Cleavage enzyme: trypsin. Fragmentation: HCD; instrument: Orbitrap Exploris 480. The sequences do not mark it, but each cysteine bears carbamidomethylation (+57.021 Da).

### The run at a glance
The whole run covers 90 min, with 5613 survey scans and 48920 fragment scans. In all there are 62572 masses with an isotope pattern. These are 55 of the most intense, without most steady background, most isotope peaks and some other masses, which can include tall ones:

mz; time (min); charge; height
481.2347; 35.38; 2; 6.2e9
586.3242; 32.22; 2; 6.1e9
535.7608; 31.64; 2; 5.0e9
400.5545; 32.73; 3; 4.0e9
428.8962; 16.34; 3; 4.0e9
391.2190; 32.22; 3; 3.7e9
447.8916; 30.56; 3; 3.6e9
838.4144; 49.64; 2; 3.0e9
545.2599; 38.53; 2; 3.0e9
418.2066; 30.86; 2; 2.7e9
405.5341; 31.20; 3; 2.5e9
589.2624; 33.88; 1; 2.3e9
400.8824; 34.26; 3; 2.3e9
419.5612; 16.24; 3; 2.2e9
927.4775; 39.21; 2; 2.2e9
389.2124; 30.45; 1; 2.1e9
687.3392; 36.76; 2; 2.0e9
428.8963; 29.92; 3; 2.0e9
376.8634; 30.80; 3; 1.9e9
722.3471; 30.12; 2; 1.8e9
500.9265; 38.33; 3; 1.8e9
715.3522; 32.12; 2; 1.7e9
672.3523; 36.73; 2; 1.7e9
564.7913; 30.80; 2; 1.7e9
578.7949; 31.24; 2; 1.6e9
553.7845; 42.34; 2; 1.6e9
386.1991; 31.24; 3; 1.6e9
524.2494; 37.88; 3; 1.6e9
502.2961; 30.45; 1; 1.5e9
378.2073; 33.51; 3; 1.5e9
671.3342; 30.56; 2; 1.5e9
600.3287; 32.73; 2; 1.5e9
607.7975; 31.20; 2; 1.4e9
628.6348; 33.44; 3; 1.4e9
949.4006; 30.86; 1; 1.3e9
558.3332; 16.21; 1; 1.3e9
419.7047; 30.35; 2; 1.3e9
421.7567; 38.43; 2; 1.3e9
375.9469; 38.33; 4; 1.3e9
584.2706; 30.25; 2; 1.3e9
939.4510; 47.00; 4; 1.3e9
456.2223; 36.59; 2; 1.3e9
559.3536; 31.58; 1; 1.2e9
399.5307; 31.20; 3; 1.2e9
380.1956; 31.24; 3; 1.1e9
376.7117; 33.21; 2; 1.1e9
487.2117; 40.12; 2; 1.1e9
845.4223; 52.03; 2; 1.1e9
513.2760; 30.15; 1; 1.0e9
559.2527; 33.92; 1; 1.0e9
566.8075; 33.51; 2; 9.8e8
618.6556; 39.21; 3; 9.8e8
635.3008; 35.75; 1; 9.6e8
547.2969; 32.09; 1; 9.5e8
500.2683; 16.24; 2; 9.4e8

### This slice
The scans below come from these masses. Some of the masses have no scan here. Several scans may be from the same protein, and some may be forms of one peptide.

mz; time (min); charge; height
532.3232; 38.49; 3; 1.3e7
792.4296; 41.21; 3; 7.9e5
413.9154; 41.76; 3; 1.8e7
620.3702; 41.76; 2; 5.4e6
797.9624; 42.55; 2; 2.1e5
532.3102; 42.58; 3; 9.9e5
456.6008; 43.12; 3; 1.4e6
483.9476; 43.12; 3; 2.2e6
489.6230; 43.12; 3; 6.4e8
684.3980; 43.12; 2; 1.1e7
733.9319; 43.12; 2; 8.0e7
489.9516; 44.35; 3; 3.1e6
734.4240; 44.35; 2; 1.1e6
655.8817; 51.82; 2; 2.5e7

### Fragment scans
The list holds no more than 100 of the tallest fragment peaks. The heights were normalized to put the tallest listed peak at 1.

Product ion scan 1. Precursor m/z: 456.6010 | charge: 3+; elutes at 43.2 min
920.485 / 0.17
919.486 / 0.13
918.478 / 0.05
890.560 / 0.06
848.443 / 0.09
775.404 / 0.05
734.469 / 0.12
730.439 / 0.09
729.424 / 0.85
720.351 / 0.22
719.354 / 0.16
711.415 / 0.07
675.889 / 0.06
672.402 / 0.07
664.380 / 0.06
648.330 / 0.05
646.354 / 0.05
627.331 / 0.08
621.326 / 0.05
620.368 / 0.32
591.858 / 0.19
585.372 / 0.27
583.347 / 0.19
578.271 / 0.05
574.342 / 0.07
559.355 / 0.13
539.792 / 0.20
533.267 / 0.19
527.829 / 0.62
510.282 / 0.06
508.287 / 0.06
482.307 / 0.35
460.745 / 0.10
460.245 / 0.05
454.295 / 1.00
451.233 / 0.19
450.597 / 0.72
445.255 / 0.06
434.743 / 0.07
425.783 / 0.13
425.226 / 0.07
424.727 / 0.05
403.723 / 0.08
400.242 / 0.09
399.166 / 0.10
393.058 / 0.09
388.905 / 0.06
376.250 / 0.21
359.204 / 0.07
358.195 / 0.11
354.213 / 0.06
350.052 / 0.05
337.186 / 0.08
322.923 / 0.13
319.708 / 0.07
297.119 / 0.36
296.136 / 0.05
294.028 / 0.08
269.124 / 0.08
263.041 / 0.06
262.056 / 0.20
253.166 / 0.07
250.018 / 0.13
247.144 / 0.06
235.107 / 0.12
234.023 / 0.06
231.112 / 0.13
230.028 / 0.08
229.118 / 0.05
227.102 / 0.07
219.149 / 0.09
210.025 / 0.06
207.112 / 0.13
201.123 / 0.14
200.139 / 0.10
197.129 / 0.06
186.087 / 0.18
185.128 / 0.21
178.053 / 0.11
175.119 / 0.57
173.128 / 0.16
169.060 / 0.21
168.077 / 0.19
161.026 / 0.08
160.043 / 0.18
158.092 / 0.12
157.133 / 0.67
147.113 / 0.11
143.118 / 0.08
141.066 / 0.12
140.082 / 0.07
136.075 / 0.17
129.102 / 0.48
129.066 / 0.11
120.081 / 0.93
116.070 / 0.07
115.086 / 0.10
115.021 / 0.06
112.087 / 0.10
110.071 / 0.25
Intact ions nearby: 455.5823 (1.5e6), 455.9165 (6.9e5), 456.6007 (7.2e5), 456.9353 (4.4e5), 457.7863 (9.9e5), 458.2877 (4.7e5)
Best match: QGQFGVIRPPLR (prob. 99%)
Source protein: Cruciferin CRU4 (CRU4, P33522)
Marked peaks: 112.087 Imm-R-NH3 | 120.081 Imm-F | 158.092 a2 | 168.077 b2-H2O | 169.060 b2-NH3 | 175.119 y1 | 186.087 b2 | 296.136 b3-H2O | 297.119 b3-NH3 | 319.708 y5(2+) | 376.250 y6(2+) | 425.783 y7(2+) | 434.743 b8-H2O(2+) | 450.597 precursor-H2O(3+) | 454.295 y8(2+) | 482.307 y4 | 527.829 y9(2+) | 583.347 y10-NH3(2+) | 591.858 y10(2+) | 620.368 y11(2+) | 734.469 y6-NH3 | 890.560 y8-NH3

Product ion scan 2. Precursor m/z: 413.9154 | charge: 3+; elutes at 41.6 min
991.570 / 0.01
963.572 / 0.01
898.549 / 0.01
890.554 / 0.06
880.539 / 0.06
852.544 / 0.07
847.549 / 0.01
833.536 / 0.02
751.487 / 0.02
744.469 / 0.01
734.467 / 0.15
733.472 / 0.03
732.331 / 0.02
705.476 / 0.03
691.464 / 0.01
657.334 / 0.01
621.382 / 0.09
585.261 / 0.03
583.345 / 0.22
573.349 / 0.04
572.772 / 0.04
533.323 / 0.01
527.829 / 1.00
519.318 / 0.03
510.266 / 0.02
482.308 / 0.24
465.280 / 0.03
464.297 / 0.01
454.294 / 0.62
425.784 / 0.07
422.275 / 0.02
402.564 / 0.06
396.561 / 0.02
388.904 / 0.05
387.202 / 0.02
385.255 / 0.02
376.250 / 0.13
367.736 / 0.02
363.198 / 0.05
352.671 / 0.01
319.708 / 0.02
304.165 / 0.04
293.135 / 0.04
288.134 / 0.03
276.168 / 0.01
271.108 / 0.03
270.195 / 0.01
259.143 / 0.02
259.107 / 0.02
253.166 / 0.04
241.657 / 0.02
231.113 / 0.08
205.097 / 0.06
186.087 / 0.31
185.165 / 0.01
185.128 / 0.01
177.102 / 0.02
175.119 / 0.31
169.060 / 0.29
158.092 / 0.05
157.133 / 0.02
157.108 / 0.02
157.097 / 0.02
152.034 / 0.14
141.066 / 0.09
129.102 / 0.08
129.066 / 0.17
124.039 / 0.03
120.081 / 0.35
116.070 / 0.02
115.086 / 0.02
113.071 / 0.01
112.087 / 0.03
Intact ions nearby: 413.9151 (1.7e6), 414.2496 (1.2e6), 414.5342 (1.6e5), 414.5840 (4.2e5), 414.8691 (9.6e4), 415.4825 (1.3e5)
Against scan 1, the neutral mass is about 128.06 Da lighter. Recurring here: scan 1's y1, y4, y5(2+), y6(2+), y7(2+), y8(2+) and y9(2+).
Best match: GQFGVIRPPLR (prob. 99%)
Source protein: Cruciferin CRU4 (CRU4, P33522)
Marked peaks: 112.087 Imm-R-NH3 | 120.081 Imm-F | 129.102 int(GV-CO) | 157.097 int(GV) | 157.108 y1-H2O | 158.092 a2 | 169.060 b2-NH3 | 175.119 y1 | 177.102 int(FG-CO) | 186.087 b2 | 205.097 int(FG) | 241.657 y4(2+) | 304.165 int(FGV) | 319.708 y5(2+) | 367.736 y6-NH3(2+) | 376.250 y6(2+) | 385.255 y3 | 425.784 y7(2+) | 454.294 y8(2+) | 464.297 y4-H2O | 465.280 y4-NH3 | 482.308 y4 | 519.318 y9-NH3(2+) | 527.829 y9(2+) | 583.345 y10-NH3(2+) | 621.382 y5-NH3 | 734.467 y6-NH3 | 751.487 y6 | 833.536 y7-NH3 | 890.554 y8-NH3

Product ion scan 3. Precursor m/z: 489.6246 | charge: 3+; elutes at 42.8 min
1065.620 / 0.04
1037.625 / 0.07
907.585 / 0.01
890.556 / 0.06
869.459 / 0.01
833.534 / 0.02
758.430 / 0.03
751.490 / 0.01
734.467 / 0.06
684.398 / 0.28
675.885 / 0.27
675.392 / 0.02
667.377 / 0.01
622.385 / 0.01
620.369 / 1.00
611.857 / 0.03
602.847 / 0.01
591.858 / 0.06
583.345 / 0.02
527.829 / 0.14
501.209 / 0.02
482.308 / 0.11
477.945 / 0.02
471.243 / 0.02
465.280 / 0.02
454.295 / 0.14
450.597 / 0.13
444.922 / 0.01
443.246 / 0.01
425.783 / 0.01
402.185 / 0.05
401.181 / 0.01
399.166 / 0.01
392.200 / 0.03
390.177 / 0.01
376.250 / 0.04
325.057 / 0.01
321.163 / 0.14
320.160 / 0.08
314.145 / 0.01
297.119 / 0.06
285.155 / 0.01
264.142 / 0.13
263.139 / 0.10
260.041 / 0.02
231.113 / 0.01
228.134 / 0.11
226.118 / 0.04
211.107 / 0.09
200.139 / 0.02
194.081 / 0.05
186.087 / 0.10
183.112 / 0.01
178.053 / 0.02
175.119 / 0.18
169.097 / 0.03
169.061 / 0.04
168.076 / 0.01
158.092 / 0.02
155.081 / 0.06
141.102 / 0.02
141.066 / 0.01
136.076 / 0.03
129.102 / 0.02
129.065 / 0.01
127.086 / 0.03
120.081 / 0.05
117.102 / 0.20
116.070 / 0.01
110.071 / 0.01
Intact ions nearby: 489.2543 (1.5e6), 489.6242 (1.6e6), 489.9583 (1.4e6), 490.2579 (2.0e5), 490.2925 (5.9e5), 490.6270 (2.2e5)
Compared with scan 1, the neutral mass is about 99.07 Da heavier. The two peak together, so the shorter may have broken off the longer in the ion source. Shared peaks include that scan's y1, y4, y6(2+), y7(2+), y8(2+), y9(2+), y10(2+) and y11(2+). Shifted by that mass: scan 1's b2 to 285.155 (b3 here).
Best match: VQGQFGVIRPPLR (prob. 99%)
Source protein: Cruciferin CRU4 (CRU4, P33522)
Marked peaks: 120.081 Imm-F | 158.092 y1-NH3 | 175.119 y1 | 186.087 int(QG) | 200.139 a2 | 211.107 b2-NH3 | 228.134 b2 | 285.155 b3 | 314.145 int(QGQ) | 376.250 y6(2+) | 390.177 int(GQFG) | 425.783 y7(2+) | 454.295 y8(2+) | 465.280 y4-NH3 | 482.308 y4 | 527.829 y9(2+) | 583.345 y10-NH3(2+) | 591.858 y10(2+) | 611.857 y11-NH3(2+) | 620.369 y11(2+) | 675.885 y12-NH3(2+) | 684.398 y12(2+) | 734.467 y6-NH3 | 751.490 y6 | 833.534 y7-NH3 | 890.556 y8-NH3 | 907.585 y8 | 1037.625 y9-NH3

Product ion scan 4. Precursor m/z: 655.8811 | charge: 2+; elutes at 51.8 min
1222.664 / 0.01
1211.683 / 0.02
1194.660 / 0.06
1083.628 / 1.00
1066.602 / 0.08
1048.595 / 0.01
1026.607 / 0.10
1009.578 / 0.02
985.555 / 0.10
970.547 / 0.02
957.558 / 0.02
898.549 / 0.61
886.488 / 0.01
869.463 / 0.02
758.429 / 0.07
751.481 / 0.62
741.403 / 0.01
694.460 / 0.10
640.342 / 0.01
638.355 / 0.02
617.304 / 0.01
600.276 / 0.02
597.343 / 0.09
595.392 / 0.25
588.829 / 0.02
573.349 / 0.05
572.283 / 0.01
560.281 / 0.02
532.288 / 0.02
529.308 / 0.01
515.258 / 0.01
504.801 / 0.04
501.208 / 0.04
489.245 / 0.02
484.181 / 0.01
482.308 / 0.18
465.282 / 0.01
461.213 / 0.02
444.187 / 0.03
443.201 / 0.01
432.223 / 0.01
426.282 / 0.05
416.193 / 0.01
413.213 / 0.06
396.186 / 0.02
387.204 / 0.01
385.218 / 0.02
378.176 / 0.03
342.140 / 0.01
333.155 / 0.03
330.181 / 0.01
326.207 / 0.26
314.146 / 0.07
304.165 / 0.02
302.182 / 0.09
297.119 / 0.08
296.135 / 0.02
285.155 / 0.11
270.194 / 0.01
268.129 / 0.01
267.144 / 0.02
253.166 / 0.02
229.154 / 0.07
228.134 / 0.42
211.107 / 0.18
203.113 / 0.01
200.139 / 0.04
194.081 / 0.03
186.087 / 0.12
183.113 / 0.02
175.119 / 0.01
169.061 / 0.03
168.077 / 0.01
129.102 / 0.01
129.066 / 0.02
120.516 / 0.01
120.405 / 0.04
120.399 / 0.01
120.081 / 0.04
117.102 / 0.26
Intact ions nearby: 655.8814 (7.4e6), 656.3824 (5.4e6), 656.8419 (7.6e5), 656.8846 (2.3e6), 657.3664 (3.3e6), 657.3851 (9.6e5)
Against scan 3, this peptide measures about 156.10 Da lighter. Shared peaks include that scan's b2 and b3. Moved by the same mass: that scan's y4 to 326.207 (y3 here), y6 to 595.392 (y5 here), y8 to 751.481 (y7 here).
Best match: VQGQFGVIRPPL (prob. 99%)
Source protein: Cruciferin CRU4 (CRU4, P33522)
Marked peaks: 120.081 Imm-F | 186.087 int(QG) | 200.139 a2 | 211.107 b2-NH3 | 228.134 b2 | 229.154 y2 | 267.144 b3-H2O | 268.129 b3-NH3 | 270.194 int(IR) | 285.155 b3 | 304.165 int(FGV) | 314.146 int(QGQ) | 326.207 y3 | 333.155 int(GQF) | 385.218 a4 | 396.186 b4-NH3 | 413.213 b4 | 426.282 int(GVIR) | 432.223 int(QFGV) | 461.213 int(QGQF) | 465.282 y4-NH3 | 482.308 y4 | 532.288 a5 | 560.281 b5 | 595.392 y5 | 600.276 b6-NH3 | 617.304 b6 | 694.460 y6 | 751.481 y7 | 898.549 y8 | 957.558 a9 | 985.555 b9 | 1009.578 y9-NH3 | 1026.607 y9 | 1066.602 y10-NH3 | 1083.628 y10 | 1194.660 y11-NH3 | 1211.683 y11

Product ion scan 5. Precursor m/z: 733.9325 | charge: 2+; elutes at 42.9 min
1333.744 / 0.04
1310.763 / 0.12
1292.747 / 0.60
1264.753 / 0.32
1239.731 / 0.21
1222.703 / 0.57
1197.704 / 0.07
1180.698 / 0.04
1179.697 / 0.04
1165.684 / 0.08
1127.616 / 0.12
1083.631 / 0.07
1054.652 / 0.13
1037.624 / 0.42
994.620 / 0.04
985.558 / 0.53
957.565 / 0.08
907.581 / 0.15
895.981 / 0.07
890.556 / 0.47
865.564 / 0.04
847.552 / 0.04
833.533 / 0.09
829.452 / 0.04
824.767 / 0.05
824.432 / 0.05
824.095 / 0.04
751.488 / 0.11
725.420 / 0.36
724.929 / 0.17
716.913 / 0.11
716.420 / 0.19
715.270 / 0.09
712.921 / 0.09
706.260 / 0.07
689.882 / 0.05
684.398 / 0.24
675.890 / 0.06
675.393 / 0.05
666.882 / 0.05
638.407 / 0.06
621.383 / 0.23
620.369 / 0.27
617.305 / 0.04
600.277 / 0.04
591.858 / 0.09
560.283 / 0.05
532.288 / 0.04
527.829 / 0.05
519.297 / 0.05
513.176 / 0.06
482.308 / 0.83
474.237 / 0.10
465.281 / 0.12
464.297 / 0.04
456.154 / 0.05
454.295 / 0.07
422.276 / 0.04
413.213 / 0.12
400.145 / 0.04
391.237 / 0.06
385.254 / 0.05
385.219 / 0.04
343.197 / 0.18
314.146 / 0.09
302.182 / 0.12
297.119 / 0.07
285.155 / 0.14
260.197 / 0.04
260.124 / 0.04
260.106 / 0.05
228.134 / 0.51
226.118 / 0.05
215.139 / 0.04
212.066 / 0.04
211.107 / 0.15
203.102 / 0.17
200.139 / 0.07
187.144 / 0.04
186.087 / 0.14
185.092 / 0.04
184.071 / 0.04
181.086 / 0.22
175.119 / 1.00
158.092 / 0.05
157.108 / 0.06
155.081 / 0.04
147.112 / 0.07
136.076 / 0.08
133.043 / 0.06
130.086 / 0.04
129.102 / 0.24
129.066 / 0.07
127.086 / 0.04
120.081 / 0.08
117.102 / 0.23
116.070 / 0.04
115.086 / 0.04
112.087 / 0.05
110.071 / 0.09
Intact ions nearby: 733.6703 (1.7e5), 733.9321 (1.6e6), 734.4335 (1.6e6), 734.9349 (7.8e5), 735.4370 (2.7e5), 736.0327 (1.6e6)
The same neutral mass as scan 3, at another charge and at about the same time. Shared peaks include scan 3's y4, y6, y8, y8(2+), y9(2+), y10(2+), y11(2+) and y12(2+).
Best match: VQGQFGVIRPPLR (prob. 99%)
Source protein: Cruciferin CRU4 (CRU4, P33522)
Marked peaks: 112.087 Imm-R-NH3 | 120.081 Imm-F | 157.108 y1-H2O | 158.092 y1-NH3 | 175.119 y1 | 186.087 int(QG) | 200.139 a2 | 211.107 b2-NH3 | 228.134 b2 | 285.155 b3 | 314.146 int(QGQ) | 385.219 a4 | 385.254 y3 | 413.213 b4 | 454.295 y8(2+) | 464.297 y4-H2O | 465.281 y4-NH3 | 482.308 y4 | 527.829 y9(2+) | 532.288 a5 | 560.283 b5 | 591.858 y10(2+) | 600.277 b6-NH3 | 617.305 b6 | 620.369 y11(2+) | 621.383 y5-NH3 | 638.407 y5 | 675.890 y12-NH3(2+) | 684.398 y12(2+) | 724.929 precursor-H2O(2+) | 725.420 precursor-NH3(2+) | 751.488 y6 | 829.452 b8 | 833.533 y7-NH3 | 890.556 y8-NH3 | 907.581 y8 | 957.565 a9 | 985.558 b9 | 1037.624 y9-NH3 | 1054.652 y9 | 1165.684 y10-NH3 | 1222.703 y11-NH3 | 1239.731 y11 | 1264.753 a12 | 1292.747 b12

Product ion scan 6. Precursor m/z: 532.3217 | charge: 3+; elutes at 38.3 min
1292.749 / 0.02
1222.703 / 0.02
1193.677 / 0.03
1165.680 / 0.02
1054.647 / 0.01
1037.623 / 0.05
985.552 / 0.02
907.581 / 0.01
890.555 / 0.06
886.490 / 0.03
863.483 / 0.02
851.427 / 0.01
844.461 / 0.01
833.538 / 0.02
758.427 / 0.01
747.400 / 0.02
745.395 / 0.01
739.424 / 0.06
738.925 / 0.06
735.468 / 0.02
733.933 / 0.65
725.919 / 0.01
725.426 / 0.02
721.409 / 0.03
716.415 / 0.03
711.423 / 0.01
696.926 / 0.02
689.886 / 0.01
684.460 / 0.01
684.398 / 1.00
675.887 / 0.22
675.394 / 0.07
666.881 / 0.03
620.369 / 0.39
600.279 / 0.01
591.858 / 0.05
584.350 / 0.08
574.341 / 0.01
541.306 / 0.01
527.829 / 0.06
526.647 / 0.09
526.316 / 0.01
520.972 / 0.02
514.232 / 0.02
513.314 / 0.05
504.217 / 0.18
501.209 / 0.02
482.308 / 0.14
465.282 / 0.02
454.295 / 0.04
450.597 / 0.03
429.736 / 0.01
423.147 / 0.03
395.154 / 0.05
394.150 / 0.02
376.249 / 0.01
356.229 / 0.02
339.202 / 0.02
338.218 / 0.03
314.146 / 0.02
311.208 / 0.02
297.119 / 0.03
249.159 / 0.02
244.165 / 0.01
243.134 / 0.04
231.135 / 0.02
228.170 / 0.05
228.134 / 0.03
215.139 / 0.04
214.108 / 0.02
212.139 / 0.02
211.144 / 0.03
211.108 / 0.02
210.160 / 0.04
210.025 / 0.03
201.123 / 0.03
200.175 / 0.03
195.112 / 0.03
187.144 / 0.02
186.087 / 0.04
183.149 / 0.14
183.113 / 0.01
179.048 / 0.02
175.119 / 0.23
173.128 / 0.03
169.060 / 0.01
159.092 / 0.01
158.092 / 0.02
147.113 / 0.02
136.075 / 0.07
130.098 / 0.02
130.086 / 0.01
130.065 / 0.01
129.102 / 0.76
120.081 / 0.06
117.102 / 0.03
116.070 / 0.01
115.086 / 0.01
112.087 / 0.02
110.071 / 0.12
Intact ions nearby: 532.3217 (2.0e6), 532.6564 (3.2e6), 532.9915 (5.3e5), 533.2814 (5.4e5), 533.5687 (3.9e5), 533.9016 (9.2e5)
Relative to scan 3, this peptide measures about 128.09 Da heavier. Shared peaks include that scan's y4, y6(2+), y8, y8(2+), y9(2+), y10(2+), y11(2+) and y12(2+). Shifted by that mass: that scan's b2 to 356.229 (b3 here).
Best match: KVQGQFGVIRPPLR (prob. 99%)
Source protein: Cruciferin CRU4 (CRU4, P33522)
Marked peaks: 112.087 Imm-R-NH3 | 120.081 Imm-F | 158.092 y1-NH3 | 175.119 y1 | 186.087 int(QG) | 195.112 int(PP) | 200.175 a2 | 210.160 b2-H2O | 211.144 b2-NH3 | 228.134 int(VQ) | 228.170 b2 | 314.146 int(QGQ) | 338.218 b3-H2O | 339.202 b3-NH3 | 356.229 b3 | 376.249 y6(2+) | 454.295 y8(2+) | 465.282 y4-NH3 | 482.308 y4 | 513.314 a5 | 526.316 precursor-H2O(3+) | 526.647 precursor-NH3(3+) | 527.829 y9(2+) | 541.306 b5 | 591.858 y10(2+) | 620.369 y11(2+) | 675.887 y12-NH3(2+) | 684.398 y12(2+) | 725.426 y13-NH3(2+) | 733.933 y13(2+) | 745.395 b7 | 833.538 y7-NH3 | 844.461 b8 | 890.555 y8-NH3 | 907.581 y8 | 1037.623 y9-NH3 | 1054.647 y9 | 1165.680 y10-NH3 | 1193.677 b11-NH3 | 1222.703 y11-NH3

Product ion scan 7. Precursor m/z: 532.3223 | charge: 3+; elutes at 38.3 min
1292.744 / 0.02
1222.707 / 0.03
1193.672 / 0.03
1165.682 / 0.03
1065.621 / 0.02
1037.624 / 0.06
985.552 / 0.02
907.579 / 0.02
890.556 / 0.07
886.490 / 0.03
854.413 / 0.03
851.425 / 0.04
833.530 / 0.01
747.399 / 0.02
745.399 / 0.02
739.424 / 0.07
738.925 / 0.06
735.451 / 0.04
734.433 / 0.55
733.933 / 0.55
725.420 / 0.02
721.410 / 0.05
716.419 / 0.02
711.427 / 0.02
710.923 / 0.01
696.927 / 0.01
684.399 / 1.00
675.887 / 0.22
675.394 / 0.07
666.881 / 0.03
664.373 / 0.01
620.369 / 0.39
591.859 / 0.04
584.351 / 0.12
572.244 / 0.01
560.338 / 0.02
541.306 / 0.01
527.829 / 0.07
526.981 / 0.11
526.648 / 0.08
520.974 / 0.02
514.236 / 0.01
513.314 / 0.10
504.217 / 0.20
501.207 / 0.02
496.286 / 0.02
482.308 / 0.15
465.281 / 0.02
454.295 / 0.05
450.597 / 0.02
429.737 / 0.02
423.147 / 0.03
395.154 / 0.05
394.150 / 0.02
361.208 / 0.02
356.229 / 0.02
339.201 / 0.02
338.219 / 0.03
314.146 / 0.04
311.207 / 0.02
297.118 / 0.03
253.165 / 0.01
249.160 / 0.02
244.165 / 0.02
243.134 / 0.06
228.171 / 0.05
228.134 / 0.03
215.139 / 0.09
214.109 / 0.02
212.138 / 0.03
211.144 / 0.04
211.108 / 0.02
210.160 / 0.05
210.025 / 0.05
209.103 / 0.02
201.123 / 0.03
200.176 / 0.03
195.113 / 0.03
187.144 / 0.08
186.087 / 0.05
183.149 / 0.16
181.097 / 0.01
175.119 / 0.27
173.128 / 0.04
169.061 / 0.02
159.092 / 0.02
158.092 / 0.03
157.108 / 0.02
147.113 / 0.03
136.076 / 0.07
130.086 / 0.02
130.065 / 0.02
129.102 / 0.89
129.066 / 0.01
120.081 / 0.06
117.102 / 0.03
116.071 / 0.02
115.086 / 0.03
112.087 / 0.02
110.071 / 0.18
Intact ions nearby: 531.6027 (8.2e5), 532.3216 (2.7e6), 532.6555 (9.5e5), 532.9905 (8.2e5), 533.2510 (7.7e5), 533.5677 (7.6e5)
The same precursor as scan 6 and at about the same time. The peaks in common include that scan's y4, y8, y8(2+), y9(2+), y10(2+), y11(2+), y12(2+) and y13(2+).
Best match: KVQGQFGVIRPPLR (prob. 99%)
Source protein: Cruciferin CRU4 (CRU4, P33522)
Marked peaks: 112.087 Imm-R-NH3 | 120.081 Imm-F | 157.108 y1-H2O | 158.092 y1-NH3 | 175.119 y1 | 186.087 int(QG) | 195.113 int(PP) | 200.176 a2 | 210.160 b2-H2O | 211.144 b2-NH3 | 228.134 int(VQ) | 228.171 b2 | 314.146 int(QGQ) | 338.219 b3-H2O | 339.201 b3-NH3 | 356.229 b3 | 454.295 y8(2+) | 465.281 y4-NH3 | 482.308 y4 | 513.314 a5 | 526.648 precursor-NH3(3+) | 526.981 precursor-NH3(3+) isotope | 527.829 y9(2+) | 541.306 b5 | 591.859 y10(2+) | 620.369 y11(2+) | 675.887 y12-NH3(2+) | 684.399 y12(2+) | 710.923 b13(2+) | 711.427 b13(2+) isotope | 725.420 y13-NH3(2+) | 733.933 y13(2+) | 734.433 y13(2+) isotope | 745.399 b7 | 833.530 y7-NH3 | 890.556 y8-NH3 | 907.579 y8 | 1037.624 y9-NH3 | 1165.682 y10-NH3 | 1193.672 b11-NH3 | 1222.707 y11-NH3

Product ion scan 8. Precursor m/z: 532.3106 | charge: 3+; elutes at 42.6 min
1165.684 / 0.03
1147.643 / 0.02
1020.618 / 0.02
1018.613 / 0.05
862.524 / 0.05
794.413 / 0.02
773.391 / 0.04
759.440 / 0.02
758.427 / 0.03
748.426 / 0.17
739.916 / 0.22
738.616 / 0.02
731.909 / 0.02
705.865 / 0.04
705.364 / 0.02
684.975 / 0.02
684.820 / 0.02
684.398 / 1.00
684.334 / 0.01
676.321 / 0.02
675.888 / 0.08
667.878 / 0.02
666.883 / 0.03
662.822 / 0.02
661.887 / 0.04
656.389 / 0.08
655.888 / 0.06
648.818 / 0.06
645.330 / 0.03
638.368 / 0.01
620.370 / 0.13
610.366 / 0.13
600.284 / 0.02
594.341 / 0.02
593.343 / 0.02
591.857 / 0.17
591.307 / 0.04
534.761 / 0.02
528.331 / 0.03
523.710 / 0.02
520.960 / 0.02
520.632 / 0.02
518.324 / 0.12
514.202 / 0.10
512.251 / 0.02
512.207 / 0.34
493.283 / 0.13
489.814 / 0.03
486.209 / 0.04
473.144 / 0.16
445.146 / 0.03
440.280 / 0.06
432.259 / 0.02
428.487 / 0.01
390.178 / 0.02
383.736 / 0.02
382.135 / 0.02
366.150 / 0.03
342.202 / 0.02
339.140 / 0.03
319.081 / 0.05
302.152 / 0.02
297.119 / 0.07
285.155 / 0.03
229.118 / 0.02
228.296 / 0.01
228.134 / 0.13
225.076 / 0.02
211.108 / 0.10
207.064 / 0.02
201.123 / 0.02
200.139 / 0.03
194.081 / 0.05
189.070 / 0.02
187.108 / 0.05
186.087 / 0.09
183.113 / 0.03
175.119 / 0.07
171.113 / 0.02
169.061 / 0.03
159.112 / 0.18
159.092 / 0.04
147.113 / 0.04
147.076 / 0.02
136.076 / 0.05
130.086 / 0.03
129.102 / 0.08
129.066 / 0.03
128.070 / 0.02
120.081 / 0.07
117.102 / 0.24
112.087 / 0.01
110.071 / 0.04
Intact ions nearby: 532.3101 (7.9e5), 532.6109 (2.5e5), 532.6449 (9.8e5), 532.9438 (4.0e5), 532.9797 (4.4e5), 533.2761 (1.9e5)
Relative to scan 3, this peptide measures about 128.06 Da heavier. Shared peaks include scan 3's b2 and b3. Shifted by that mass, divided by the ion's charge: scan 3's y4 to 610.366 (y5 here), y6(2+) to 440.280 (y7(2+) here), y7(2+) to 489.814 (y8(2+) here), y8(2+) to 518.324 (y9(2+) here), y9(2+) to 591.857 (y10(2+) here).
Best match: VQGQFGVIRPPLRQ (prob. 99%)
Source protein: Cruciferin CRU4 (CRU4, P33522)
Marked peaks: 112.087 Imm-R-NH3 | 120.081 Imm-F | 129.066 y1-H2O | 147.076 y1 | 186.087 int(QG) | 200.139 a2 | 211.108 b2-NH3 | 228.134 b2 | 285.155 b3 | 383.736 y6(2+) | 390.178 int(GQFG) | 440.280 y7(2+) | 489.814 y8(2+) | 493.283 b9(2+) | 518.324 y9(2+) | 591.857 y10(2+) | 593.343 y5-NH3 | 610.366 y5 | 638.368 b12-NH3(2+) | 655.888 y11(2+) | 656.389 y11(2+) isotope | 675.888 y12-NH3(2+) | 684.398 y12(2+) | 739.916 y13-NH3(2+) | 748.426 y13(2+) | 862.524 y7-NH3 | 1018.613 y9-NH3 | 1165.684 y10-NH3

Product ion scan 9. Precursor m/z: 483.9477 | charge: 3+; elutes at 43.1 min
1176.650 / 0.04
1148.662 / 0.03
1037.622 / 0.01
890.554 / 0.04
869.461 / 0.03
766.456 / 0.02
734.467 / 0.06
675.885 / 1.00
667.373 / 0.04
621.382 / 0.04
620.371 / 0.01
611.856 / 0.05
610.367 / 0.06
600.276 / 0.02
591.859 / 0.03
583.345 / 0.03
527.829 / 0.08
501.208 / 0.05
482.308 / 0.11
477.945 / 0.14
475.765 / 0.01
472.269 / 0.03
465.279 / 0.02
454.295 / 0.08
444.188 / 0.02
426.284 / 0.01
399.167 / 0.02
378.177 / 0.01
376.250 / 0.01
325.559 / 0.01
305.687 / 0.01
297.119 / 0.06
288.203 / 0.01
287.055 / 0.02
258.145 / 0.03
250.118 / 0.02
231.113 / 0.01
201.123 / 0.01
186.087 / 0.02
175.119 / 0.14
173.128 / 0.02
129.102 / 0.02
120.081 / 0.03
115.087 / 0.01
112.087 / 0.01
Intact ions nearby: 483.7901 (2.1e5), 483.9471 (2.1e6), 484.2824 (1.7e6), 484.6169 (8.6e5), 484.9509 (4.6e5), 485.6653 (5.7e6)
Relative to scan 5, the neutral mass is about 17.03 Da lighter. The peaks in common include that scan's y1, y4, y8(2+) and y9(2+). Moved by the same mass, divided by the ion's charge: that scan's b6 to 600.276, y10(2+) to 583.345, y11(2+) to 611.856, y12(2+) to 675.885.
Best match: VQGQ[Ammonia-loss]FGVIRPPLR (prob. 55%); alternatively VQ[Ammonia-loss]GQFGVIRPPLR (prob. 20%)
The site of the modification is ambiguous.
Source protein: Cruciferin CRU4 (CRU4, P33522), if the peptide is right
Marked peaks for the first candidate: 112.087 Imm-R-NH3 | 120.081 Imm-F | 175.119 y1 | 186.087 int(QG) | 288.203 y2 | 297.119 int(QGQ[Ammonia-loss]) | 376.250 y6(2+) | 378.177 b4-H2O | 426.284 int(GVIR) | 444.188 int(QGQ[Ammonia-loss]F) | 454.295 y8(2+) | 465.279 y4-NH3 | 475.765 b9-H2O(2+) | 477.945 precursor-H2O(3+) | 482.308 y4 | 527.829 y9(2+) | 583.345 y10(2+) | 600.276 b6 | 611.856 y11(2+) | 621.382 y5-NH3 | 667.373 y12-NH3(2+) | 675.885 y12(2+) | 734.467 y6-NH3 | 890.554 y8-NH3 | 1037.622 y9-NH3 | 1148.662 y10-NH3

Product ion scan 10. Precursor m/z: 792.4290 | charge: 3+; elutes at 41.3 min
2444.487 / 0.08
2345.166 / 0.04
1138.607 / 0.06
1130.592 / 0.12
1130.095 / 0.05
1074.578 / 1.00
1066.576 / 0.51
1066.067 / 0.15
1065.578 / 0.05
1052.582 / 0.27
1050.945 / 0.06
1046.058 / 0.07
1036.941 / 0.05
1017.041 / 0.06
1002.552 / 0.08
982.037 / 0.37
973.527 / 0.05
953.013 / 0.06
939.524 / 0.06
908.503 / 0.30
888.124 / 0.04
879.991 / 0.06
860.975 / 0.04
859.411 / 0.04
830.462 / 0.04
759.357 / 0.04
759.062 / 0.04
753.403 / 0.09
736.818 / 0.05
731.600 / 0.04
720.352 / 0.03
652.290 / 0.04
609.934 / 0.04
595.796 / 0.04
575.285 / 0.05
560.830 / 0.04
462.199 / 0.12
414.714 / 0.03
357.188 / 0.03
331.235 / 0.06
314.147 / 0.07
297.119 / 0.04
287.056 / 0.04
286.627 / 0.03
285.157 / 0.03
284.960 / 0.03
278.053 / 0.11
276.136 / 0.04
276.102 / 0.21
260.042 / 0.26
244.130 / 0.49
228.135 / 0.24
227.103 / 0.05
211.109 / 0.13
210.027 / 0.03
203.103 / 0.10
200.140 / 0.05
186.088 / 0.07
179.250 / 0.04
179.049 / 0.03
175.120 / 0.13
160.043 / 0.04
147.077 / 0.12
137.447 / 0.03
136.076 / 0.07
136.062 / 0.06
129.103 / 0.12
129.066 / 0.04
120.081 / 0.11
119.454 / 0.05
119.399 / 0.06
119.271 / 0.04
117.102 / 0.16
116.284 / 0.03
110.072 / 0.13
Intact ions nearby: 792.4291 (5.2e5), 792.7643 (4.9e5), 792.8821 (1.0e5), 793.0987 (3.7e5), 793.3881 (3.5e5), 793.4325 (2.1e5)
Against scan 8, the neutral mass is about 780.36 Da heavier. The peaks in common include scan 8's b2, b3 and y1. Shifted by that mass, divided by the ion's charge: scan 8's y7(2+) to 830.462 (y15(2+) here), y8(2+) to 879.991 (y16(2+) here), y9(2+) to 908.503 (y17(2+) here), y10(2+) to 982.037 (y18(2+) here), y11(2+) to 1046.058 (y19(2+) here).
Best match: VQGQFGVIRPPLRQGQGGQQPQ (prob. 90%)
Source protein: Cruciferin CRU4 (CRU4, P33522)
Marked peaks: 120.081 Imm-F | 129.066 y1-H2O | 147.077 y1 | 186.088 int(QG) | 200.140 a2 | 211.109 b2-NH3 | 227.103 y2-NH3 | 228.135 b2 | 244.130 y2 | 276.136 int(QF) | 285.157 b3 | 314.147 int(QGQ) | 830.462 y15(2+) | 879.991 y16(2+) | 908.503 y17(2+) | 973.527 y18-NH3(2+) | 982.037 y18(2+) | 1002.552 b19(2+) | 1046.058 y19(2+) | 1065.578 b10-NH3 | 1066.067 y20-NH3(2+) | 1066.576 b20(2+) | 1074.578 y20(2+) | 1130.095 y21-NH3(2+) | 1130.592 y21-NH3(2+) isotope | 1138.607 y21(2+)

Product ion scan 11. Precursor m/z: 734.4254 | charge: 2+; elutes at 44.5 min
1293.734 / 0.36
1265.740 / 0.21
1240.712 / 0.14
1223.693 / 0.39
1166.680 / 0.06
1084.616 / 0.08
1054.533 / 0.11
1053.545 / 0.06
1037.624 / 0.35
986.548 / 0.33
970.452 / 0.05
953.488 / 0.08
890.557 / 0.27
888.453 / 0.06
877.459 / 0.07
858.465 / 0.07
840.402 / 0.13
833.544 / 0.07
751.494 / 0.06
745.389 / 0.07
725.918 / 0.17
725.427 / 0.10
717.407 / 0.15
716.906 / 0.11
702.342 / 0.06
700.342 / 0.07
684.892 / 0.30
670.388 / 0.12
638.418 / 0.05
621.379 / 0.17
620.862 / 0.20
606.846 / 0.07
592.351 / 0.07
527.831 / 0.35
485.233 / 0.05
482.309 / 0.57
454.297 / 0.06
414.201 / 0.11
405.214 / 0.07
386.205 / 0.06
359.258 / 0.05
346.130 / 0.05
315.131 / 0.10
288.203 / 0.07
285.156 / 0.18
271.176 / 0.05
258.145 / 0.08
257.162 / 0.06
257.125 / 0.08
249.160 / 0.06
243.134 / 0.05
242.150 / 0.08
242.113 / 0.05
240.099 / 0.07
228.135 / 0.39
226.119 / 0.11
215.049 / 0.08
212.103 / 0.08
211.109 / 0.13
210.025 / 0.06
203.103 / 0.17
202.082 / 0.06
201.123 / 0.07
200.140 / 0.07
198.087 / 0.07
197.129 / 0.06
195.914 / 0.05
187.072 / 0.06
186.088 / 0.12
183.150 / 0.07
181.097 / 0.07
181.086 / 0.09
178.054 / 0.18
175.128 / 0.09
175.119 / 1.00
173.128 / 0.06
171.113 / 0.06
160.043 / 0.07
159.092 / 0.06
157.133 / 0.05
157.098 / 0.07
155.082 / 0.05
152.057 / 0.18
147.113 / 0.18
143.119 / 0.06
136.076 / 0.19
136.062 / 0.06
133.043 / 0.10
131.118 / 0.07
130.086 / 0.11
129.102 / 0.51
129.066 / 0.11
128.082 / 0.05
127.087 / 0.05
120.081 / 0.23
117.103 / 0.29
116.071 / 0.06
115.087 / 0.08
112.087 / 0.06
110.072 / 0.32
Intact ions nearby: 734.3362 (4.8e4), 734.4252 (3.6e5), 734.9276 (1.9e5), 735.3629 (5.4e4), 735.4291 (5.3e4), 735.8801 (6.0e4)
Relative to scan 3, this peptide measures about 0.98 Da heavier. The peaks in common include scan 3's b2, b3, y1, y4, y6, y8(2+) and y9(2+). Shifted by that mass, divided by the ion's charge: scan 3's y10(2+) to 592.351, y11(2+) to 620.862, y12(2+) to 684.892.
Best match: VQGQ[Deamidated]FGVIRPPLR (prob. 99%)
Source protein: Cruciferin CRU4 (CRU4, P33522)
Marked peaks: 112.087 Imm-R-NH3 | 120.081 Imm-F | 129.102 int(GV-CO) | 157.098 int(GV) | 175.119 y1 | 186.088 int(QG) | 187.072 int(GQ[Deamidated]) | 200.140 a2 | 211.109 b2-NH3 | 228.135 b2 | 257.162 a3 | 271.176 y2-NH3 | 285.156 b3 | 288.203 y2 | 315.131 int(QGQ[Deamidated]) | 386.205 a4 | 414.201 b4 | 454.297 y8(2+) | 482.309 y4 | 527.831 y9(2+) | 592.351 y10(2+) | 620.862 y11(2+) | 621.379 y5-NH3 | 684.892 y12(2+) | 725.427 precursor-H2O(2+) | 725.918 precursor-NH3(2+) | 751.494 y6 | 833.544 y7-NH3 | 890.557 y8-NH3 | 986.548 b9 | 1037.624 y9-NH3 | 1166.680 y10-NH3 | 1223.693 y11-NH3 | 1240.712 y11 | 1265.740 a12 | 1293.734 b12

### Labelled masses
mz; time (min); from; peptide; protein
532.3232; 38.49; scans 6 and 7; KVQGQFGVIRPPLR; CRU4
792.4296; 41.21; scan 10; VQGQFGVIRPPLRQGQGGQQPQ; CRU4
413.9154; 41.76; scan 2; GQFGVIRPPLR; CRU4
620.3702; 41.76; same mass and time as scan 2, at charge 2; GQFGVIRPPLR; CRU4
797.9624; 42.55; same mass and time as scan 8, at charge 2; VQGQFGVIRPPLRQ; CRU4
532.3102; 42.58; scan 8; VQGQFGVIRPPLRQ; CRU4
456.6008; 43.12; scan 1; QGQFGVIRPPLR; CRU4
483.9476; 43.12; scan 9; VQGQ[Ammonia-loss]FGVIRPPLR (uncertain); CRU4, if the peptide is right
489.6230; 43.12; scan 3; VQGQFGVIRPPLR; CRU4
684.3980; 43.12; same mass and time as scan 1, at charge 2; QGQFGVIRPPLR; CRU4
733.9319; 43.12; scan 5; VQGQFGVIRPPLR; CRU4
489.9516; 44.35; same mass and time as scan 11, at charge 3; VQGQ[Deamidated]FGVIRPPLR; CRU4
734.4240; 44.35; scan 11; VQGQ[Deamidated]FGVIRPPLR; CRU4
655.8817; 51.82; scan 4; VQGQFGVIRPPL; CRU4

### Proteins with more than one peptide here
- Scans 1, 2, 3, 4, 5, 6, 7, 8, 10 and 11: 7 peptides of Cruciferin CRU4 (CRU4, P33522). These scans cover residues 250-272 of its 465 residues. Scan 9 may belong here too.